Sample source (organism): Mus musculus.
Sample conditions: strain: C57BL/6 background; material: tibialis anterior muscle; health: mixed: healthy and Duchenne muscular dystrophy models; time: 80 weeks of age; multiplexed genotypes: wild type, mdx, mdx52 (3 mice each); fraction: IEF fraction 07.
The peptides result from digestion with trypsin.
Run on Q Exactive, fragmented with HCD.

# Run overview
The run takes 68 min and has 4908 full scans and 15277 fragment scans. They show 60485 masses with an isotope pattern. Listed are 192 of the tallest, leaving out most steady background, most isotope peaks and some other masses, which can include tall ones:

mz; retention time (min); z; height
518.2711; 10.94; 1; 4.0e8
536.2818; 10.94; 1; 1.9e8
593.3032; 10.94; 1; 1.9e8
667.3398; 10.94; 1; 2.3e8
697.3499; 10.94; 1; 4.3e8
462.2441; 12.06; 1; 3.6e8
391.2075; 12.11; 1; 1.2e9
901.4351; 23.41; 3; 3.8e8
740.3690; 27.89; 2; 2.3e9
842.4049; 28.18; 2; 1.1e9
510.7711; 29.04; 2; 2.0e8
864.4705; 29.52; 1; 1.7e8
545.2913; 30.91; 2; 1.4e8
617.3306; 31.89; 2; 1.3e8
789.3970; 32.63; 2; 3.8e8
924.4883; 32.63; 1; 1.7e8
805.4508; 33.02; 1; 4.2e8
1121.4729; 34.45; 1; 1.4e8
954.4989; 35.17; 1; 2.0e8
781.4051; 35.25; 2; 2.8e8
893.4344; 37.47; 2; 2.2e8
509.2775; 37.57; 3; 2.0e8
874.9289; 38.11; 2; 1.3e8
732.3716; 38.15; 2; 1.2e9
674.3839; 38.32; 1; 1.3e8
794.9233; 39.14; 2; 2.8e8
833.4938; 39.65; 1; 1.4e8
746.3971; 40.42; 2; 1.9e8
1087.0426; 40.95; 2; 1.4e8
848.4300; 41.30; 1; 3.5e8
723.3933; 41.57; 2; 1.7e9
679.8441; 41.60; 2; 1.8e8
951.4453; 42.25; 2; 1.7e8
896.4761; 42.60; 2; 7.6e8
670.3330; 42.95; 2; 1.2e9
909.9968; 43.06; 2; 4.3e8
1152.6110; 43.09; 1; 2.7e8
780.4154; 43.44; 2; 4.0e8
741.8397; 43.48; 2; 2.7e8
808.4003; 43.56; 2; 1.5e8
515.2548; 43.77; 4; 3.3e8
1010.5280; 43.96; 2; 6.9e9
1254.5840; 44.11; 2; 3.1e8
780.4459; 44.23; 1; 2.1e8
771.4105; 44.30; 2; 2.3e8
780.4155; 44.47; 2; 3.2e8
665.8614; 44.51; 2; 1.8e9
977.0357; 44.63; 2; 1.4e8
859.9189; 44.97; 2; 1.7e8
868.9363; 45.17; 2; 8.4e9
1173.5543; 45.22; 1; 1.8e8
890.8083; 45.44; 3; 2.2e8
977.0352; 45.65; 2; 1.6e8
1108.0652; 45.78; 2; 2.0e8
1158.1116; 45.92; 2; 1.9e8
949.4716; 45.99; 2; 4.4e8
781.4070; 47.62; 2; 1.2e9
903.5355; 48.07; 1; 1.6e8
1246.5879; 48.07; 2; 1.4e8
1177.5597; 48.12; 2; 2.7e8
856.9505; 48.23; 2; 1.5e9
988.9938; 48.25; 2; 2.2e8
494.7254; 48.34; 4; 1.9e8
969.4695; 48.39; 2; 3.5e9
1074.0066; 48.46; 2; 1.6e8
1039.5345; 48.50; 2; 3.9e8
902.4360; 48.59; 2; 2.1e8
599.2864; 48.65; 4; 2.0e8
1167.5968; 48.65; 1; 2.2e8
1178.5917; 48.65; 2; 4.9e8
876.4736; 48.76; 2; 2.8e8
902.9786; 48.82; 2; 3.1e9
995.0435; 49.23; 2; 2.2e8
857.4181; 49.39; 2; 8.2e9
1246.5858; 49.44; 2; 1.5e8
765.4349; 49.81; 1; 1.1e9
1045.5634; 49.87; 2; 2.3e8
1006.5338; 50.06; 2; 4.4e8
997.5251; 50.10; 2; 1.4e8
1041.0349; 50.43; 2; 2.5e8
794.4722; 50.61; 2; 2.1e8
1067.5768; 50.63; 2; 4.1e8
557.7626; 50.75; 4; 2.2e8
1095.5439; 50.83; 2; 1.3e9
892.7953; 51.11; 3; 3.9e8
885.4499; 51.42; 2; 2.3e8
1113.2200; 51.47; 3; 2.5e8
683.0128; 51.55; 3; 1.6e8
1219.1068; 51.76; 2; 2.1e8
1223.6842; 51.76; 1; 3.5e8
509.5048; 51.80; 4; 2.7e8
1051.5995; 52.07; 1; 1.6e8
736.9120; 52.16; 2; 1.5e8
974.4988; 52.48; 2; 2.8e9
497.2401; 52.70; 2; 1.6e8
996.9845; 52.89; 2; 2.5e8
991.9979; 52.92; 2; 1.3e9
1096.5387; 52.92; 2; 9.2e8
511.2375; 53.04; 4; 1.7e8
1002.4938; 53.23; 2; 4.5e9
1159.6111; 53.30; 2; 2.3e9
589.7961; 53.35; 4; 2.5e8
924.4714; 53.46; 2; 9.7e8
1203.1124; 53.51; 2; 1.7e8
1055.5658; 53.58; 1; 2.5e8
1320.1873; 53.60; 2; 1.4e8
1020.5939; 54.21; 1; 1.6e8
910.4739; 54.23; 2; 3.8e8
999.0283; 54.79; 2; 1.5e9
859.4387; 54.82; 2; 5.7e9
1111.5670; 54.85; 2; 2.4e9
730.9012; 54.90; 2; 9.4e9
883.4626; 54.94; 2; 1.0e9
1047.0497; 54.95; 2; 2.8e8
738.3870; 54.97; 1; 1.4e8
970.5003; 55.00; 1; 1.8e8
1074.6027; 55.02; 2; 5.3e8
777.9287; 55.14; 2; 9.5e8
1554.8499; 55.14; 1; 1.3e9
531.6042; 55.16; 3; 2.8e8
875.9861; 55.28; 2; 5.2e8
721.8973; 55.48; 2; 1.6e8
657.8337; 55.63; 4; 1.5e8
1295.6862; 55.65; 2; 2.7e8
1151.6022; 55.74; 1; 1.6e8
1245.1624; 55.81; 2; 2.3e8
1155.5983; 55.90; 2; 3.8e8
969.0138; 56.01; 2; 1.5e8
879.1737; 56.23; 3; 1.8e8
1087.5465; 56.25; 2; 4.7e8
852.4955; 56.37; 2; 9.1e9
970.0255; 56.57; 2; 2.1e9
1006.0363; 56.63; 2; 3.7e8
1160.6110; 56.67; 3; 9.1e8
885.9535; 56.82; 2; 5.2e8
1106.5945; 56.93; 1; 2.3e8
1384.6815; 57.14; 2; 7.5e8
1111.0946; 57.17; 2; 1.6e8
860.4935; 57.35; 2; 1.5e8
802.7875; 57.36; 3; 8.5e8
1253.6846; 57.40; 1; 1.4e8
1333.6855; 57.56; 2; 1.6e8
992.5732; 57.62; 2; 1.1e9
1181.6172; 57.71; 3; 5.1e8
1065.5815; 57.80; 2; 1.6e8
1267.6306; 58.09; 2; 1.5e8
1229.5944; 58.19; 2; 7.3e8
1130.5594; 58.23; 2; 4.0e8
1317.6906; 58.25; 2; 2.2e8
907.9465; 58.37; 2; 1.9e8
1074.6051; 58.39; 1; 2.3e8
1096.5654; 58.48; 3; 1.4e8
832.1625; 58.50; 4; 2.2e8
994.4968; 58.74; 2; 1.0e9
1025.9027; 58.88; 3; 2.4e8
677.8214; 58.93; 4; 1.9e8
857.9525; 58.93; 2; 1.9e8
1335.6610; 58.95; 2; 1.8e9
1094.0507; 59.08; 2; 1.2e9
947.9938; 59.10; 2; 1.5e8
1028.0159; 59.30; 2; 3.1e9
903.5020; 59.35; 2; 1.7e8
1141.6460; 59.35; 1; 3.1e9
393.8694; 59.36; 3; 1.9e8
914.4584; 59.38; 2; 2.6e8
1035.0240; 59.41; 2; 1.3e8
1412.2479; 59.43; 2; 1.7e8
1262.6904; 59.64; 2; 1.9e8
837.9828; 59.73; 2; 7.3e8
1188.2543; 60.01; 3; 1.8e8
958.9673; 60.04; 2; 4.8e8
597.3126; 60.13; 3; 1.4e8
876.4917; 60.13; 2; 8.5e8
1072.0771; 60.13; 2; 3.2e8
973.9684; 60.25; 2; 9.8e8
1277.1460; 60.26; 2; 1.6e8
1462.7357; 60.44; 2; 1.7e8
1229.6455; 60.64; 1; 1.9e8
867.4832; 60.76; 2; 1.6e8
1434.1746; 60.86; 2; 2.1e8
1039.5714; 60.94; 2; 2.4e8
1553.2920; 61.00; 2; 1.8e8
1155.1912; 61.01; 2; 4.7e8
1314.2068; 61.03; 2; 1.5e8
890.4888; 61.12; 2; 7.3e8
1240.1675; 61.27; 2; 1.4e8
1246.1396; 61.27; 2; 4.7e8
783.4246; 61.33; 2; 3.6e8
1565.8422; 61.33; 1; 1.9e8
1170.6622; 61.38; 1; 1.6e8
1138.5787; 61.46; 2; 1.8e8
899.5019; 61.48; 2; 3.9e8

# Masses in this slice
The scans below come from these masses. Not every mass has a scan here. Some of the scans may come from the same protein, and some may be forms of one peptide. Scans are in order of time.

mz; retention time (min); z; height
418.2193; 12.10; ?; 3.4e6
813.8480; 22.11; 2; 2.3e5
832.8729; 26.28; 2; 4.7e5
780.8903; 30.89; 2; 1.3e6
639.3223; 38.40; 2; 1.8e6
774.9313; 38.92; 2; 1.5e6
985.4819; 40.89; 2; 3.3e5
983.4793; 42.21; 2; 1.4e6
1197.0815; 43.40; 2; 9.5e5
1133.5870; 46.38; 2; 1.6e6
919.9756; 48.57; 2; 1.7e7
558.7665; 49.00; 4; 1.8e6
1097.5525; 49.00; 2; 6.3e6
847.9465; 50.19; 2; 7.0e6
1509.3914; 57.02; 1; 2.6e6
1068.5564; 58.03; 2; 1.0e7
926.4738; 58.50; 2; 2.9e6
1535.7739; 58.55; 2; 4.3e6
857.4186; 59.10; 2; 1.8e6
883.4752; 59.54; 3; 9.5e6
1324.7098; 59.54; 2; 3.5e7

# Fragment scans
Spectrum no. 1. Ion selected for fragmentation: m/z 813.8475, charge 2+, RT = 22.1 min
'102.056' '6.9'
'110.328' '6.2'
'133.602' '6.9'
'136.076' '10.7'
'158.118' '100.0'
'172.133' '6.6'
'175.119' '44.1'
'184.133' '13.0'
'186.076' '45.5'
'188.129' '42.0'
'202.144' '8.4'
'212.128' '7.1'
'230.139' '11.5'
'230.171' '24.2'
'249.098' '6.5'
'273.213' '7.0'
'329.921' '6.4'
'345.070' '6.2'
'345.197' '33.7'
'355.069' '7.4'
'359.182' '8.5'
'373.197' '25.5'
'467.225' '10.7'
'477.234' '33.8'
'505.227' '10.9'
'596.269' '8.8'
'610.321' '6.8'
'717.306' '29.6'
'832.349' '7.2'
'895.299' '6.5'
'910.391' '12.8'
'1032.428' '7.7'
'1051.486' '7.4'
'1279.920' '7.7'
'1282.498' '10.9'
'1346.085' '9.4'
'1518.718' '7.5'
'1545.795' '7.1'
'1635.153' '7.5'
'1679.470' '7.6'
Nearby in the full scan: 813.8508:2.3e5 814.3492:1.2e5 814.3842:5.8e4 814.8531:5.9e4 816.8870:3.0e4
Likeliest peptide: [+229.1629]-DC[+57.0215]PDNAEEYER (confidence 99%)
Source protein: Cytoplasmic FMR1-interacting protein 1 (Cyfip1, Q7TMB8)
Identified fragments:
* 102.06 = immonium E
* 136.08 = immonium Y
* 175.12 = y1
* 230.17 = cleaved tag
* 345.20 = b1
* 467.23 = y3
* 477.23 = a2
* 505.23 = b2
* 596.27 = y4
* 717.31 = b4
* 910.39 = y7
* 1282.50 = y10

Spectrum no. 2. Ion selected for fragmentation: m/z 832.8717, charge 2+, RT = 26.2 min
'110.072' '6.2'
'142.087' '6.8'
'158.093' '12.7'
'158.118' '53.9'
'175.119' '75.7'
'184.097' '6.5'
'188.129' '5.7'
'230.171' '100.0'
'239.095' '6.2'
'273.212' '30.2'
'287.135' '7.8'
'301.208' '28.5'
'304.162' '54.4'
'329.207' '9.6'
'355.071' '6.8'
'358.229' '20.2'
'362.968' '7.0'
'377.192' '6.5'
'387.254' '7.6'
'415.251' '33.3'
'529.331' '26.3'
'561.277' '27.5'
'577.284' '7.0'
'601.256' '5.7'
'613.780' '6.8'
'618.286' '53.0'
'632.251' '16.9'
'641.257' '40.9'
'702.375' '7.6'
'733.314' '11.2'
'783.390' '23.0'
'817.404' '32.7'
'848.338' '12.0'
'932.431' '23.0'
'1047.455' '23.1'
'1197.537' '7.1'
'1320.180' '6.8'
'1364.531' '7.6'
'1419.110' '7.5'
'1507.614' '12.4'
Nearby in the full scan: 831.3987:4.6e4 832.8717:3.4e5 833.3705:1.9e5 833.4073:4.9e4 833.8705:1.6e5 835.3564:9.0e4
Likeliest peptide: [+229.1629]-AGGPW[+3.9949]DDDNAEER (confidence 90%)
Source protein: Microtubule-associated protein (Map4, A0A0G2JFH2)
Identified fragments:
* 158.09 = y1-NH3
* 175.12 = y1
* 230.17 = cleaved tag
* 273.21 = a1
* 287.14 = y2-NH3
* 301.21 = b1
* 304.16 = y2
* 358.23 = b2
* 387.25 = a3
* 415.25 = b3
* 601.26 = y5-NH3
* 618.29 = y5
* 702.38 = b5
* 733.31 = y6
* 817.40 = b6
* 848.34 = y7
* 932.43 = b7
* 1047.46 = b8
* 1364.53 = y12

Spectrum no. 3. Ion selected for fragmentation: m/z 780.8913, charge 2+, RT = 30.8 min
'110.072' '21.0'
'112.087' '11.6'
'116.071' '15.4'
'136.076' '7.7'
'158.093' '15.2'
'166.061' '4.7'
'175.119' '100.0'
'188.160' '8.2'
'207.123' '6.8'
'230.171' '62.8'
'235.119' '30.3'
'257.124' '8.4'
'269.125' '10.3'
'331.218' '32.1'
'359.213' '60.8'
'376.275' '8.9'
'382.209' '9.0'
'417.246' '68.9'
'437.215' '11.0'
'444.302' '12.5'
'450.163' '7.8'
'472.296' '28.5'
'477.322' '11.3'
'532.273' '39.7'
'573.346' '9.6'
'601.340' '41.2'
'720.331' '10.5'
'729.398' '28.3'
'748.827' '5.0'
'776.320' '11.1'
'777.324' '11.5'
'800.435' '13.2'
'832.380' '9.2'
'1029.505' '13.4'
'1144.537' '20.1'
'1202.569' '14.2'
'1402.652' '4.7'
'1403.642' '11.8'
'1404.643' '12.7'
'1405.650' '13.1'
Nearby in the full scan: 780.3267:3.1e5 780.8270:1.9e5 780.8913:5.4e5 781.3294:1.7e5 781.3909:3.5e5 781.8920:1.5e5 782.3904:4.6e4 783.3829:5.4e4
Likeliest peptide: [+229.1629]-ELEQANDDLER (confidence 99%)
Source protein: Nuclear distribution protein nudE homolog 1 (Nde1, Q9CZA6) (or a close relative)
Identified fragments:
* 112.09 = immonium R-NH3
* 158.09 = y1-NH3
* 175.12 = y1
* 230.17 = cleaved tag
* 331.22 = a1
* 359.21 = b1
* 417.25 = y3
* 444.30 = a2
* 472.30 = b2
* 532.27 = y4
* 573.35 = a3
* 601.34 = b3
* 729.40 = b4
* 800.44 = b5
* 832.38 = y7
* 1029.51 = b7
* 1144.54 = b8
* 1202.57 = y10

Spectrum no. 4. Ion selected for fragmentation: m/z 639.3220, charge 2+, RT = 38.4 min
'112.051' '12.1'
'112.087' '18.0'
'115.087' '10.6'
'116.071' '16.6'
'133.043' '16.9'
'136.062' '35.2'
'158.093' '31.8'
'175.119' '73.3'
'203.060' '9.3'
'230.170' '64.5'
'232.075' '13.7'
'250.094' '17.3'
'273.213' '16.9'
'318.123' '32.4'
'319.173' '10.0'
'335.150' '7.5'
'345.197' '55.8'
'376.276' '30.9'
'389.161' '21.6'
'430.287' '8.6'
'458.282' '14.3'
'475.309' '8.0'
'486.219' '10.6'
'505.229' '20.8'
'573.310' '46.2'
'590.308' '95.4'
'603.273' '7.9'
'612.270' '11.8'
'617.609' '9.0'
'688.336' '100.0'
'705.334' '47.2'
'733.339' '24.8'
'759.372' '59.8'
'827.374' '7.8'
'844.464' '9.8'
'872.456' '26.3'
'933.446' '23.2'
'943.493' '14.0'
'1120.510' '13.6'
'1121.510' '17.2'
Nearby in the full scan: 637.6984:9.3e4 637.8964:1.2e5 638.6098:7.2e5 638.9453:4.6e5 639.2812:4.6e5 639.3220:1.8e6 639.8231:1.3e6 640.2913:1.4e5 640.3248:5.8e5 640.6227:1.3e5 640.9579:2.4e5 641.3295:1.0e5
Likeliest peptide: [+229.1629]-DLDDALAC[+57.0215]R (confidence 99%)
Source protein: DIS3-like exonuclease 2 (Dis3l2, Q8CI75)
Identified fragments:
* 112.09 = immonium R-NH3
* 133.04 = immonium C(cam)
* 158.09 = y1-NH3
* 175.12 = y1
* 230.17 = cleaved tag
* 232.08 = int AC[+57.0215]
* 318.12 = y2-NH3
* 335.15 = y2
* 345.20 = b1
* 389.16 = y3-NH3
* 430.29 = a2
* 458.28 = b2
* 573.31 = b3
* 590.31 = y5
* 688.34 = b4
* 705.33 = y6
* 759.37 = b5
* 844.46 = a6
* 872.46 = b6
* 933.45 = y8
* 943.49 = b7

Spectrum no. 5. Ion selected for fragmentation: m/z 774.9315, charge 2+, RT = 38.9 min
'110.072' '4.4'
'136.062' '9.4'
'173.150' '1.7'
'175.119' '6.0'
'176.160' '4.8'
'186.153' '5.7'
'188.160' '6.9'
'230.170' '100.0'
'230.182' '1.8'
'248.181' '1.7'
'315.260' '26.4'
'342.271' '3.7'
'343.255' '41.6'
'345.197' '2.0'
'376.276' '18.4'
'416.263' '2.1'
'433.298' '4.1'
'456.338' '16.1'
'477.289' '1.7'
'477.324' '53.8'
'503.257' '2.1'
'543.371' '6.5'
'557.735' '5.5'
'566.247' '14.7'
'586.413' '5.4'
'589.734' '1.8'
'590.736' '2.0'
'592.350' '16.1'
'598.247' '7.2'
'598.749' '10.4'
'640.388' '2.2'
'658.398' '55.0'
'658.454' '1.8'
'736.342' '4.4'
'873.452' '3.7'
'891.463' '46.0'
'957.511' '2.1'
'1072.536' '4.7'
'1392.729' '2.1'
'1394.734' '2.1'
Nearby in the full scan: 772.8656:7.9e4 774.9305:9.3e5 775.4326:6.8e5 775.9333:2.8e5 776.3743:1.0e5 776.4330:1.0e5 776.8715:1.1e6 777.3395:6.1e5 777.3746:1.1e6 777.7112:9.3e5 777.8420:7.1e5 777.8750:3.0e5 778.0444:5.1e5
Likeliest peptide: [+229.1629]-ILSDPSDDTK[+229.1629] (confidence 99%)
Source protein: Plectin (Plec, Q9QXS1) (or a close relative)
Identified fragments:
* 230.17 = cleaved tag
* 315.26 = a1
* 343.26 = b1
* 376.28 = y1
* 456.34 = b2
* 477.32 = y2
* 543.37 = b3
* 592.35 = y3
* 640.39 = b4-H2O
* 658.40 = b4
* 873.45 = y6-H2O
* 891.46 = y6
* 957.51 = b7
* 1072.54 = b8

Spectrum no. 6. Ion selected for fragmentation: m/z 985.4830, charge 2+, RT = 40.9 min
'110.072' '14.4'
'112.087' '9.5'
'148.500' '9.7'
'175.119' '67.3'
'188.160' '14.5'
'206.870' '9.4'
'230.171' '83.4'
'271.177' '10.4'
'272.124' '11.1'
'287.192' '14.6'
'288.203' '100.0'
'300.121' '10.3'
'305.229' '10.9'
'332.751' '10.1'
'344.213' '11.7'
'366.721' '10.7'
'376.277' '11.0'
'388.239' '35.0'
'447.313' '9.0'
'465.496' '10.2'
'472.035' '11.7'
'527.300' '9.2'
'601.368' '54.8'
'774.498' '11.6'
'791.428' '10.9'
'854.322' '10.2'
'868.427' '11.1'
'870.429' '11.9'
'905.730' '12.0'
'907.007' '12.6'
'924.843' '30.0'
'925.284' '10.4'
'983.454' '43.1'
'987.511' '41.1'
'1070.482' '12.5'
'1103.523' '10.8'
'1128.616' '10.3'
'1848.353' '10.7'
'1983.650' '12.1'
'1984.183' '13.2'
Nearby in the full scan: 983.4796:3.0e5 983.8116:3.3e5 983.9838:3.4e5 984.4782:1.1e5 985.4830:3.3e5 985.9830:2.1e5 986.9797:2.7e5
Likeliest peptide: [+229.1629]-GTYTTDDSPSDIAEIR (confidence 99%)
Source protein: E3 ubiquitin-protein ligase MYCBP2 (Mycbp2, Q7TPH6)
Identified fragments:
* 112.09 = immonium R-NH3
* 175.12 = y1
* 230.17 = cleaved tag
* 271.18 = y2-NH3
* 272.12 = int SPS
* 287.19 = b1
* 288.20 = y2
* 300.12 = int DSP
* 388.24 = b2
* 601.37 = y5
* 868.43 = b6
* 983.45 = b7
* 987.51 = y9
* 1070.48 = b8

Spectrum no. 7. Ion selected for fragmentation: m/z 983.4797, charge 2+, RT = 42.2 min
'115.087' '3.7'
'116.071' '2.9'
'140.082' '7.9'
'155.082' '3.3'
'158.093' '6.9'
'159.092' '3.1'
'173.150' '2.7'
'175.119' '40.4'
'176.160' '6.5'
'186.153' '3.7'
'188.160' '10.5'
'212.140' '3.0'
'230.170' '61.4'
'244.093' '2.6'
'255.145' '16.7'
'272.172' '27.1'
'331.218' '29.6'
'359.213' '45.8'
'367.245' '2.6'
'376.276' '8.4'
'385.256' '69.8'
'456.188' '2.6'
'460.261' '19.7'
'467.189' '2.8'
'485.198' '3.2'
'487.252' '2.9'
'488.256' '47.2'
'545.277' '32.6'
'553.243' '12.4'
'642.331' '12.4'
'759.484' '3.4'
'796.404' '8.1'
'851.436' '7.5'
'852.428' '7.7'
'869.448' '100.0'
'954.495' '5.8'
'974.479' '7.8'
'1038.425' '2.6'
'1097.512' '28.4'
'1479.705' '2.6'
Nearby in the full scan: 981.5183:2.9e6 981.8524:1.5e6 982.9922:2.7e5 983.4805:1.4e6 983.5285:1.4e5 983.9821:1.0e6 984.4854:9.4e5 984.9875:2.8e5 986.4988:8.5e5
Likeliest peptide: [+229.1629]-EEGPPGWDGPSQDLPR (confidence 99%)
Source protein: CUE domain-containing protein 2 (Cuedc2, Q9CXX9)
Identified fragments:
* 155.08 = int GP
* 158.09 = y1-NH3
* 159.09 = immonium W
* 175.12 = y1
* 230.17 = cleaved tag
* 244.09 = int QD
* 255.15 = y2-NH3
* 272.17 = y2
* 331.22 = a1
* 359.21 = b1
* 367.25 = y3-H2O
* 385.26 = y3
* 456.19 = int PGWD
* 460.26 = a2
* 488.26 = b2
* 545.28 = b3
* 553.24 = int PPGWD
* 642.33 = b4
* 796.40 = b6
* 851.44 = y8-H2O
* 852.43 = y8-NH3
* 869.45 = y8
* 974.48 = parent-H2O++
* 1097.51 = b8

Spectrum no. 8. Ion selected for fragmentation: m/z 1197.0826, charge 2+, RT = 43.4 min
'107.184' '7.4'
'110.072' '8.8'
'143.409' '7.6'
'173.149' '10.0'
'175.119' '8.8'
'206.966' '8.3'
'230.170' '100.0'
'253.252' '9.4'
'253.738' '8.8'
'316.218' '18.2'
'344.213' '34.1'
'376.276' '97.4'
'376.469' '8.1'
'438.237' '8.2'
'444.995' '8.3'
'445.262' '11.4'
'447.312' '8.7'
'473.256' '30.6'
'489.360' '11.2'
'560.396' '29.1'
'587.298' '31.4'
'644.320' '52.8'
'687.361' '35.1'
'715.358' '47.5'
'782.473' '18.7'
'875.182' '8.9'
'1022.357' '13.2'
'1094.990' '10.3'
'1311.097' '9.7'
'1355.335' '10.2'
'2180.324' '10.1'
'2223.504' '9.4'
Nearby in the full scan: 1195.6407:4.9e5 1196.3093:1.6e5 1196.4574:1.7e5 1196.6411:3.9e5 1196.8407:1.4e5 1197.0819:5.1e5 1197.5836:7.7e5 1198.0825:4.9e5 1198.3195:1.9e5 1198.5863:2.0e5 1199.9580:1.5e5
Likeliest peptide: [+229.1629]-NENGAPEDEENFEEAIK[+229.1629] (confidence 99%)
Source protein: NEDD8-activating enzyme E1 regulatory subunit (Nae1, Q8VBW6)
Identified fragments:
* 230.17 = cleaved tag
* 316.22 = a1
* 344.21 = b1
* 376.28 = y1
* 445.26 = a2
* 473.26 = b2
* 489.36 = y2
* 560.40 = y3
* 587.30 = b3
* 644.32 = b4
* 687.36 = a5
* 715.36 = b5

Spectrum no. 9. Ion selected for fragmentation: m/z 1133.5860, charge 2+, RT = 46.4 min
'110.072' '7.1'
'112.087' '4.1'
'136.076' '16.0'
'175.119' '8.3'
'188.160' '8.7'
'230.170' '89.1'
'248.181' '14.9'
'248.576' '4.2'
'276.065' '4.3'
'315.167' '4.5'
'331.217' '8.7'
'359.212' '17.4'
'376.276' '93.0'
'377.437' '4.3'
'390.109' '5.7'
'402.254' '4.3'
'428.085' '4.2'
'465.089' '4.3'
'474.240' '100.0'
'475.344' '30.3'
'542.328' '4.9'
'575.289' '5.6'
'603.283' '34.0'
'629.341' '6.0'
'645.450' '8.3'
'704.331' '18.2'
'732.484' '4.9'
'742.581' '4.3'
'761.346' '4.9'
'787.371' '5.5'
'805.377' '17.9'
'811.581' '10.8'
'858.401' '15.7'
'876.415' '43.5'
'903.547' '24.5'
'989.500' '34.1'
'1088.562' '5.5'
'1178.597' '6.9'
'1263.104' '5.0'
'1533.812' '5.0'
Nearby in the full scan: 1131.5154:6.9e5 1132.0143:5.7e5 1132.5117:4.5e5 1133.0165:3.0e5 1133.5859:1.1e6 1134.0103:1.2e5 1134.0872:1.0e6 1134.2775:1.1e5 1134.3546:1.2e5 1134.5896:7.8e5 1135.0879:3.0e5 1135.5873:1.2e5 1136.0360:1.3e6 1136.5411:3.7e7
Likeliest peptide: [+229.1629]-EDETTALVC[+57.0215]DNGSGLVK[+229.1629] (confidence 99%)
Source protein: Actin, alpha skeletal muscle (Acta1, P68134)
Identified fragments:
* 230.17 = cleaved tag
* 276.07 = int C[+57.0215]D
* 315.17 = int GSGL
* 331.22 = a1
* 359.21 = b1
* 376.28 = y1
* 390.11 = int C[+57.0215]DN
* 474.24 = b2
* 475.34 = y2
* 575.29 = a3
* 603.28 = b3
* 645.45 = y4
* 704.33 = b4
* 732.48 = y5
* 787.37 = b5-H2O
* 805.38 = b5
* 858.40 = b6-H2O
* 876.42 = b6
* 903.55 = y7
* 989.50 = b7
* 1088.56 = b8
* 1178.60 = y9

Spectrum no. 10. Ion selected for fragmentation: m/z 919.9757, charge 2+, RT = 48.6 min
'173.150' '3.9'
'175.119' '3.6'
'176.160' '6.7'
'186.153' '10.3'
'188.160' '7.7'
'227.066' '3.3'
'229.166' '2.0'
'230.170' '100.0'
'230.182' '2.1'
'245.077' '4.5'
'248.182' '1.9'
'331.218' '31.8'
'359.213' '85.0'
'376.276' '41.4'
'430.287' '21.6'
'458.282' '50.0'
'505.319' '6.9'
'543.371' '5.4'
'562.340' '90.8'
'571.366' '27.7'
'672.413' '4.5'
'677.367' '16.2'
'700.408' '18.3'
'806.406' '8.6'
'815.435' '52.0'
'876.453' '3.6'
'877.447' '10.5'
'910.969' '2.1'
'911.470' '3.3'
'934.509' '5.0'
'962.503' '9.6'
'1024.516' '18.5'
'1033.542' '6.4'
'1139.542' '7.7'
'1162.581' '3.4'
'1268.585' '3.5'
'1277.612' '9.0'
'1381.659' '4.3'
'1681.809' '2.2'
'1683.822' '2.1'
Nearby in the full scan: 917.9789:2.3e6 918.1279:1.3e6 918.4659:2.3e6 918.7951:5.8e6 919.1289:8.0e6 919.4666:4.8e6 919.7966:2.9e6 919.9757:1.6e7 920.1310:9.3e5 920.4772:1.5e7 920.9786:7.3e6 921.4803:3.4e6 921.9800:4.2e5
Likeliest peptide: [+229.1629]-EVLEDFAEDGEK[+229.1629] (confidence 99%)
Source protein: Dynamin-like GTPase OPA1, mitochondrial (Opa1, P58281)
Identified fragments:
* 227.07 = int ED-H2O
* 230.17 = cleaved tag
* 245.08 = int ED
* 331.22 = a1
* 359.21 = b1
* 376.28 = y1
* 430.29 = a2
* 458.28 = b2
* 505.32 = y2
* 543.37 = a3
* 562.34 = y3
* 571.37 = b3
* 672.41 = a4
* 677.37 = y4
* 700.41 = b4
* 806.41 = y5
* 815.44 = b5
* 877.45 = y6
* 910.97 = parent-H2O++
* 911.47 = parent-NH3++
* 934.51 = a6
* 962.50 = b6
* 1024.52 = y7
* 1033.54 = b7
* 1139.54 = y8
* 1162.58 = b8
* 1268.59 = y9
* 1277.61 = b9
* 1381.66 = y10

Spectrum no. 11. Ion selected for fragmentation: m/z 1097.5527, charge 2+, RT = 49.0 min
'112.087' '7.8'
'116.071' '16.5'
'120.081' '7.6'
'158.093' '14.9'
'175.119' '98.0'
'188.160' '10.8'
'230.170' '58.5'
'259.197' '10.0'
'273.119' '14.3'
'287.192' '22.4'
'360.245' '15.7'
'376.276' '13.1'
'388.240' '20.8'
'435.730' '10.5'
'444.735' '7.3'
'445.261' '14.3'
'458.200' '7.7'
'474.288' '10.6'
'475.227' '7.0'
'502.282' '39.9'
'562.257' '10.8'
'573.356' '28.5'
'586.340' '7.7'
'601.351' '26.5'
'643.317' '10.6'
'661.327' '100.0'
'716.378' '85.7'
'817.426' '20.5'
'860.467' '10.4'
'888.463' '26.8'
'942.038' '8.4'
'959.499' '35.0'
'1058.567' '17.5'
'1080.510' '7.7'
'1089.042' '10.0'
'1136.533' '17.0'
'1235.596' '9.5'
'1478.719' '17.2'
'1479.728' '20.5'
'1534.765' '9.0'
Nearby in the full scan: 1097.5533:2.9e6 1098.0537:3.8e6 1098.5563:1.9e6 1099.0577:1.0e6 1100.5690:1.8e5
Likeliest peptide: [+229.1629]-GTGGVDTAAVGGVFDVSNADR (confidence 99%)
Source protein: Creatine kinase B-type (Ckb, Q04447)
Identified fragments:
* 112.09 = immonium R-NH3
* 120.08 = immonium F
* 158.09 = y1-NH3
* 175.12 = y1
* 230.17 = cleaved tag
* 259.20 = a1
* 273.12 = y2-NH3
* 287.19 = b1
* 360.25 = a2
* 388.24 = b2
* 445.26 = b3
* 458.20 = y4-NH3
* 474.29 = a4
* 475.23 = y4
* 502.28 = b4
* 562.26 = y5
* 573.36 = a5
* 601.35 = b5
* 643.32 = y6-H2O
* 661.33 = y6
* 716.38 = b6
* 817.43 = b7
* 860.47 = a8
* 888.46 = b8
* 959.50 = b9
* 1058.57 = b10
* 1089.04 = parent-NH3++
* 1136.53 = y11
* 1235.60 = y12
* 1478.72 = y15
* 1479.73 = y15 isotope

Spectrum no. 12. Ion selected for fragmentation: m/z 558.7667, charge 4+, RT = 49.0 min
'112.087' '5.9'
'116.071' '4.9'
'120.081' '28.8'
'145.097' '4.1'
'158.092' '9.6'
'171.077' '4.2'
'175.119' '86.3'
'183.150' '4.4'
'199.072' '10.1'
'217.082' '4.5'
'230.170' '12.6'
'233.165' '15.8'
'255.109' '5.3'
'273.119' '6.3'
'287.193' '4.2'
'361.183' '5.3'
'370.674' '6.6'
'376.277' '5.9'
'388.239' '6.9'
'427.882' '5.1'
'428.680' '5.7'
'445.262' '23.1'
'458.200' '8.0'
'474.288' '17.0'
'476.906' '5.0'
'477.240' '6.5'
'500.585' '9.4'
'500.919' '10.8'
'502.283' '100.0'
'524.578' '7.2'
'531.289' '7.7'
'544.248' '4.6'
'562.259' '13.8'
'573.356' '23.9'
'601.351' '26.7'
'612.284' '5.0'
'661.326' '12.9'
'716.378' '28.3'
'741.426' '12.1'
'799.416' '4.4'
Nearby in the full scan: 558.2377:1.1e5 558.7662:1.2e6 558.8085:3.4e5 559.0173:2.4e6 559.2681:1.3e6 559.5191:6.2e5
Compared with scan 11, the neutral mass is about 37.95 Da heavier. Recurring here: that scan's b2, b3, b4, b5, b6, y1, y5 and y6.
Likeliest peptide: [+229.1629]-GTGGVDTAAVGGVFDVSNADR with a calcium ion in place of two protons (+37.947 Da); the site is not settled (confidence 90%)
Source protein: Creatine kinase B-type (Ckb, Q04447)
Identified fragments:
* 112.09 = immonium R-NH3
* 120.08 = immonium F
* 158.09 = y1-NH3
* 175.12 = y1
* 199.07 = int DT-H2O
* 217.08 = int DT
* 230.17 = cleaved tag
* 273.12 = y2-NH3
* 287.19 = b1
* 361.18 = y3
* 388.24 = b2
* 445.26 = b3
* 458.20 = y4-NH3
* 474.29 = a4
* 502.28 = b4
* 544.25 = y5-H2O
* 562.26 = y5
* 573.36 = a5
* 601.35 = b5
* 661.33 = y6
* 716.38 = b6
* 799.42 = b7-H2O

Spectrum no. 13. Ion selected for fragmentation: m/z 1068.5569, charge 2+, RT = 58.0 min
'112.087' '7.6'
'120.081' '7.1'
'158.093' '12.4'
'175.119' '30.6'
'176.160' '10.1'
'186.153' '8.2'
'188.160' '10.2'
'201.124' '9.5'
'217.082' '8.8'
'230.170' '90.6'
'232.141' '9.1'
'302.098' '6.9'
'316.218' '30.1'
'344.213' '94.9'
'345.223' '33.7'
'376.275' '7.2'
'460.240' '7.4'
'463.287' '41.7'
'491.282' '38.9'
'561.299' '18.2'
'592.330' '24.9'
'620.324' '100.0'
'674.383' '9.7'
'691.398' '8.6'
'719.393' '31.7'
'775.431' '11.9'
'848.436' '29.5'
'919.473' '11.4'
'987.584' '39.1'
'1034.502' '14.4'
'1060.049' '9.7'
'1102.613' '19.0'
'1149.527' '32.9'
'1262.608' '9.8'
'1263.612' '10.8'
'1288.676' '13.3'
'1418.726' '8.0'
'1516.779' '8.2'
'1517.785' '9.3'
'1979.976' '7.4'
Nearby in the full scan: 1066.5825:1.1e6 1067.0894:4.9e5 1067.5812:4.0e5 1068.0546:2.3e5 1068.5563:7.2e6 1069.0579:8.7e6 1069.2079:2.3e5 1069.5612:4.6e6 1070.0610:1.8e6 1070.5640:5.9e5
Likeliest peptide: [+229.1629]-NFEVEADDLVTISELGR (confidence 99%)
Source protein: Dual specificity mitogen-activated protein kinase kinase 3 (Map2k3, O09110)
Identified fragments:
* 112.09 = immonium R-NH3
* 120.08 = immonium F
* 158.09 = y1-NH3
* 175.12 = y1
* 201.12 = int VT
* 217.08 = int SE
* 230.17 = cleaved tag
* 232.14 = y2
* 302.10 = int ADD
* 316.22 = a1
* 344.21 = b1
* 345.22 = y3
* 463.29 = a2
* 491.28 = b2
* 561.30 = y5
* 592.33 = a3
* 620.32 = b3
* 674.38 = y6
* 691.40 = a4
* 719.39 = b4
* 775.43 = y7
* 848.44 = b5
* 919.47 = b6
* 987.58 = y9
* 1034.50 = b7
* 1060.05 = parent-NH3++
* 1102.61 = y10
* 1149.53 = b8
* 1262.61 = b9
* 1263.61 = b9 isotope
* 1288.68 = y12
* 1516.78 = y14
* 1517.79 = y14 isotope

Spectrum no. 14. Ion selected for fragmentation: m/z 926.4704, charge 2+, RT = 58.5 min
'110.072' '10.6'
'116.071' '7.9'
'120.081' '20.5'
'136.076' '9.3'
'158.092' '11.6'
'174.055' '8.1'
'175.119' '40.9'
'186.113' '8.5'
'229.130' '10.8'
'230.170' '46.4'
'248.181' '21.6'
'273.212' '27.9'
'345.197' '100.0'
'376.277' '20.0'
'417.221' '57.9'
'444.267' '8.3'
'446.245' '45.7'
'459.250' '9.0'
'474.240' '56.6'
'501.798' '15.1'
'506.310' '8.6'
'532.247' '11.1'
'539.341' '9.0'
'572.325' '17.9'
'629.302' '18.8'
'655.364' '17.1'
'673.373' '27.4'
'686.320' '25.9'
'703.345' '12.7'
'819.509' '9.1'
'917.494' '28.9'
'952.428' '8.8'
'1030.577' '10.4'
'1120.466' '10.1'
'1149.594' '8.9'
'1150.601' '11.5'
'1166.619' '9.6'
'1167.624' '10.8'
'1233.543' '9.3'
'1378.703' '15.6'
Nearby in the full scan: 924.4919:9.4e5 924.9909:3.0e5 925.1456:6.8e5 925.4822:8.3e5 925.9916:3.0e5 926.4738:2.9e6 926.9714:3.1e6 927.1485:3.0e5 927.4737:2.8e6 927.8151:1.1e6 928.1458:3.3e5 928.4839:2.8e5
Likeliest peptide: [+229.1629]-DEPDW[+31.9898]ESLIFLAR (confidence 90%)
Source protein: GMP synthase [glutamine-hydrolyzing] (Gmps, Q3THK7)
Identified fragments:
* 120.08 = immonium F
* 158.09 = y1-NH3
* 175.12 = y1
* 229.13 = y2-NH3
* 230.17 = cleaved tag
* 345.20 = b1
* 446.25 = a2
* 474.24 = b2
* 506.31 = y4
* 686.32 = b4
* 819.51 = y7
* 1120.47 = b7
* 1149.59 = y9-NH3
* 1150.60 = y9-NH3 isotope
* 1166.62 = y9
* 1167.62 = y9 isotope
* 1233.54 = b8
* 1378.70 = y11

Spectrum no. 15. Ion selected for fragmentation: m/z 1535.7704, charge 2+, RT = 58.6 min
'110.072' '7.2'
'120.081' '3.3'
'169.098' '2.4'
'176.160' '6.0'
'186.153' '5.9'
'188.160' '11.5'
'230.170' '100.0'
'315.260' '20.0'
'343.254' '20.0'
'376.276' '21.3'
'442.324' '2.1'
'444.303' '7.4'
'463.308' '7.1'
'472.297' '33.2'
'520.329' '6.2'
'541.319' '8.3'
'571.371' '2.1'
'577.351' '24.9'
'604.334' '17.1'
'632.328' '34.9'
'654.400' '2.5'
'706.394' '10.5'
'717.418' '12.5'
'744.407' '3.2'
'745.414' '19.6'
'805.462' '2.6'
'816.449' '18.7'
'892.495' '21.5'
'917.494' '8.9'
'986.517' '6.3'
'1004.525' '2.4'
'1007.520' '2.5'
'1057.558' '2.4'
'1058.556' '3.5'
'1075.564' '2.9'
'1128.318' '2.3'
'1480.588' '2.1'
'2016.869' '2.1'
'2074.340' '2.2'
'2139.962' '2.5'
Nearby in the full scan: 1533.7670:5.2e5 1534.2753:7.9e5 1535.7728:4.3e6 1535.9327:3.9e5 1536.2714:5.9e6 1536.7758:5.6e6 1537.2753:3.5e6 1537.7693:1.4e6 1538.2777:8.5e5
Likeliest peptide: [+229.1629]-LEC[+57.0215]IATSATGLESDILC[+57.0215]DSVEGGSK[+229.1629] (confidence 99%)
Source protein: Microtubule-associated protein (Map4, A0A0G2JFH2)
Identified fragments:
* 230.17 = cleaved tag
* 315.26 = a1
* 343.25 = b1
* 376.28 = y1
* 444.30 = a2
* 463.31 = y2
* 472.30 = b2
* 520.33 = y3
* 577.35 = y4
* 604.33 = a3
* 632.33 = b3
* 706.39 = y5
* 717.42 = a4
* 745.41 = b4
* 805.46 = y6
* 816.45 = b5
* 892.50 = y7
* 917.49 = b6
* 986.52 = b7-H2O
* 1004.53 = b7
* 1007.52 = y8
* 1057.56 = b8-H2O
* 1075.56 = b8

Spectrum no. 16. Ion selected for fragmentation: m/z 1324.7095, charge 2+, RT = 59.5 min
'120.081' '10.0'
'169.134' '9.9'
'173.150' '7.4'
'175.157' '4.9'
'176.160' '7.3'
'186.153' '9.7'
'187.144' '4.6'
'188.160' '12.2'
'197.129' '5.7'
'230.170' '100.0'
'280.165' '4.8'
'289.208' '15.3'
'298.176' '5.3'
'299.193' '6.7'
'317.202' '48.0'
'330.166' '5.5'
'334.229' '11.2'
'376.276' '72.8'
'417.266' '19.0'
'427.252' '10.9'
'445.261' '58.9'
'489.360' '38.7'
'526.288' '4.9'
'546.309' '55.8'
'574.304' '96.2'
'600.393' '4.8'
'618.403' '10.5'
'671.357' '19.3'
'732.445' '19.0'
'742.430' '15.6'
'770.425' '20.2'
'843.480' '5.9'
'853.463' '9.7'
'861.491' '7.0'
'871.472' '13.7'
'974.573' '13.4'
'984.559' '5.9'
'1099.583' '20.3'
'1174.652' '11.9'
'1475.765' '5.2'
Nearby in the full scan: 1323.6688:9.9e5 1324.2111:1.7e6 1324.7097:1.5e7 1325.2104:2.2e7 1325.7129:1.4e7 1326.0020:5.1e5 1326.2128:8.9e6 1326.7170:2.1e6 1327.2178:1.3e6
Likeliest peptide: [+229.1629]-SQEPVTLDFLDAELENEIK[+229.1629] (confidence 99%)
Source protein: Voltage-dependent calcium channel subunit alpha-2/delta-1 (Cacna2d1, O08532)
Identified fragments:
* 120.08 = immonium F
* 169.13 = int PV-CO
* 197.13 = int PV
* 230.17 = cleaved tag
* 280.17 = int PVT-H2O
* 289.21 = a1
* 298.18 = int PVT
* 317.20 = b1
* 330.17 = int TLD
* 376.28 = y1
* 417.27 = a2
* 427.25 = b2-H2O
* 445.26 = b2
* 489.36 = y2
* 526.29 = int PVTLD
* 546.31 = a3
* 574.30 = b3
* 600.39 = y3-H2O
* 618.40 = y3
* 671.36 = b4
* 732.45 = y4
* 742.43 = a5
* 770.43 = b5
* 843.48 = y5-H2O
* 853.46 = b6-H2O
* 861.49 = y5
* 871.47 = b6
* 974.57 = y6
* 984.56 = b7
* 1099.58 = b8
* 1174.65 = y8

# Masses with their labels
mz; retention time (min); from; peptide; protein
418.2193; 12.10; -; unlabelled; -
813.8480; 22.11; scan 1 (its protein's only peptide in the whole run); [+229.1629]-DC[+57.0215]PDNAEEYER; Cyfip1 (rests on one peptide)
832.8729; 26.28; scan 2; [+229.1629]-AGGPW[+3.9949]DDDNAEER; Map4
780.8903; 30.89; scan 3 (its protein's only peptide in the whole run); [+229.1629]-ELEQANDDLER; Nde1 (or a close relative) (rests on one peptide)
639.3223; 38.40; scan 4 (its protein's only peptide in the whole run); [+229.1629]-DLDDALAC[+57.0215]R; Dis3l2 (rests on one peptide)
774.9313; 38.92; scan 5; [+229.1629]-ILSDPSDDTK[+229.1629]; Plec (or a close relative)
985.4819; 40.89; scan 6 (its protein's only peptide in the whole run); [+229.1629]-GTYTTDDSPSDIAEIR; Mycbp2 (rests on one peptide)
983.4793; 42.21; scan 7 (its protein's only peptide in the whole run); [+229.1629]-EEGPPGWDGPSQDLPR; Cuedc2 (rests on one peptide)
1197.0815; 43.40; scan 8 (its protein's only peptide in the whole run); [+229.1629]-NENGAPEDEENFEEAIK[+229.1629]; Nae1 (rests on one peptide)
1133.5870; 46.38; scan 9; [+229.1629]-EDETTALVC[+57.0215]DNGSGLVK[+229.1629]; Acta1
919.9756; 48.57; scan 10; [+229.1629]-EVLEDFAEDGEK[+229.1629]; Opa1
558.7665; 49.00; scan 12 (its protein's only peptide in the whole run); [+229.1629]-GTGGVDTAAVGGVFDVSNADR with a calcium ion in place of two protons (+37.947 Da) (unlocalised); Ckb (rests on one peptide)
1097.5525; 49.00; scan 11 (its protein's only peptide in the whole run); [+229.1629]-GTGGVDTAAVGGVFDVSNADR; Ckb (rests on one peptide)
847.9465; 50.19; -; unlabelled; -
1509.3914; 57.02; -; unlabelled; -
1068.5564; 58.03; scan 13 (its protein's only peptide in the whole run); [+229.1629]-NFEVEADDLVTISELGR; Map2k3 (rests on one peptide)
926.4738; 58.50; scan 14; [+229.1629]-DEPDW[+31.9898]ESLIFLAR; Gmps
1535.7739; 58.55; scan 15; [+229.1629]-LEC[+57.0215]IATSATGLESDILC[+57.0215]DSVEGGSK[+229.1629]; Map4
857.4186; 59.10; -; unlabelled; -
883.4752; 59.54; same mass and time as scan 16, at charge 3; [+229.1629]-SQEPVTLDFLDAELENEIK[+229.1629]; Cacna2d1
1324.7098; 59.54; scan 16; [+229.1629]-SQEPVTLDFLDAELENEIK[+229.1629]; Cacna2d1

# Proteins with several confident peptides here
- Scans 2 and 15: 2 peptides of Microtubule-associated protein (Map4, A0A0G2JFH2). These scans cover residues 150-162 and 997-1021 of its 1441 residues.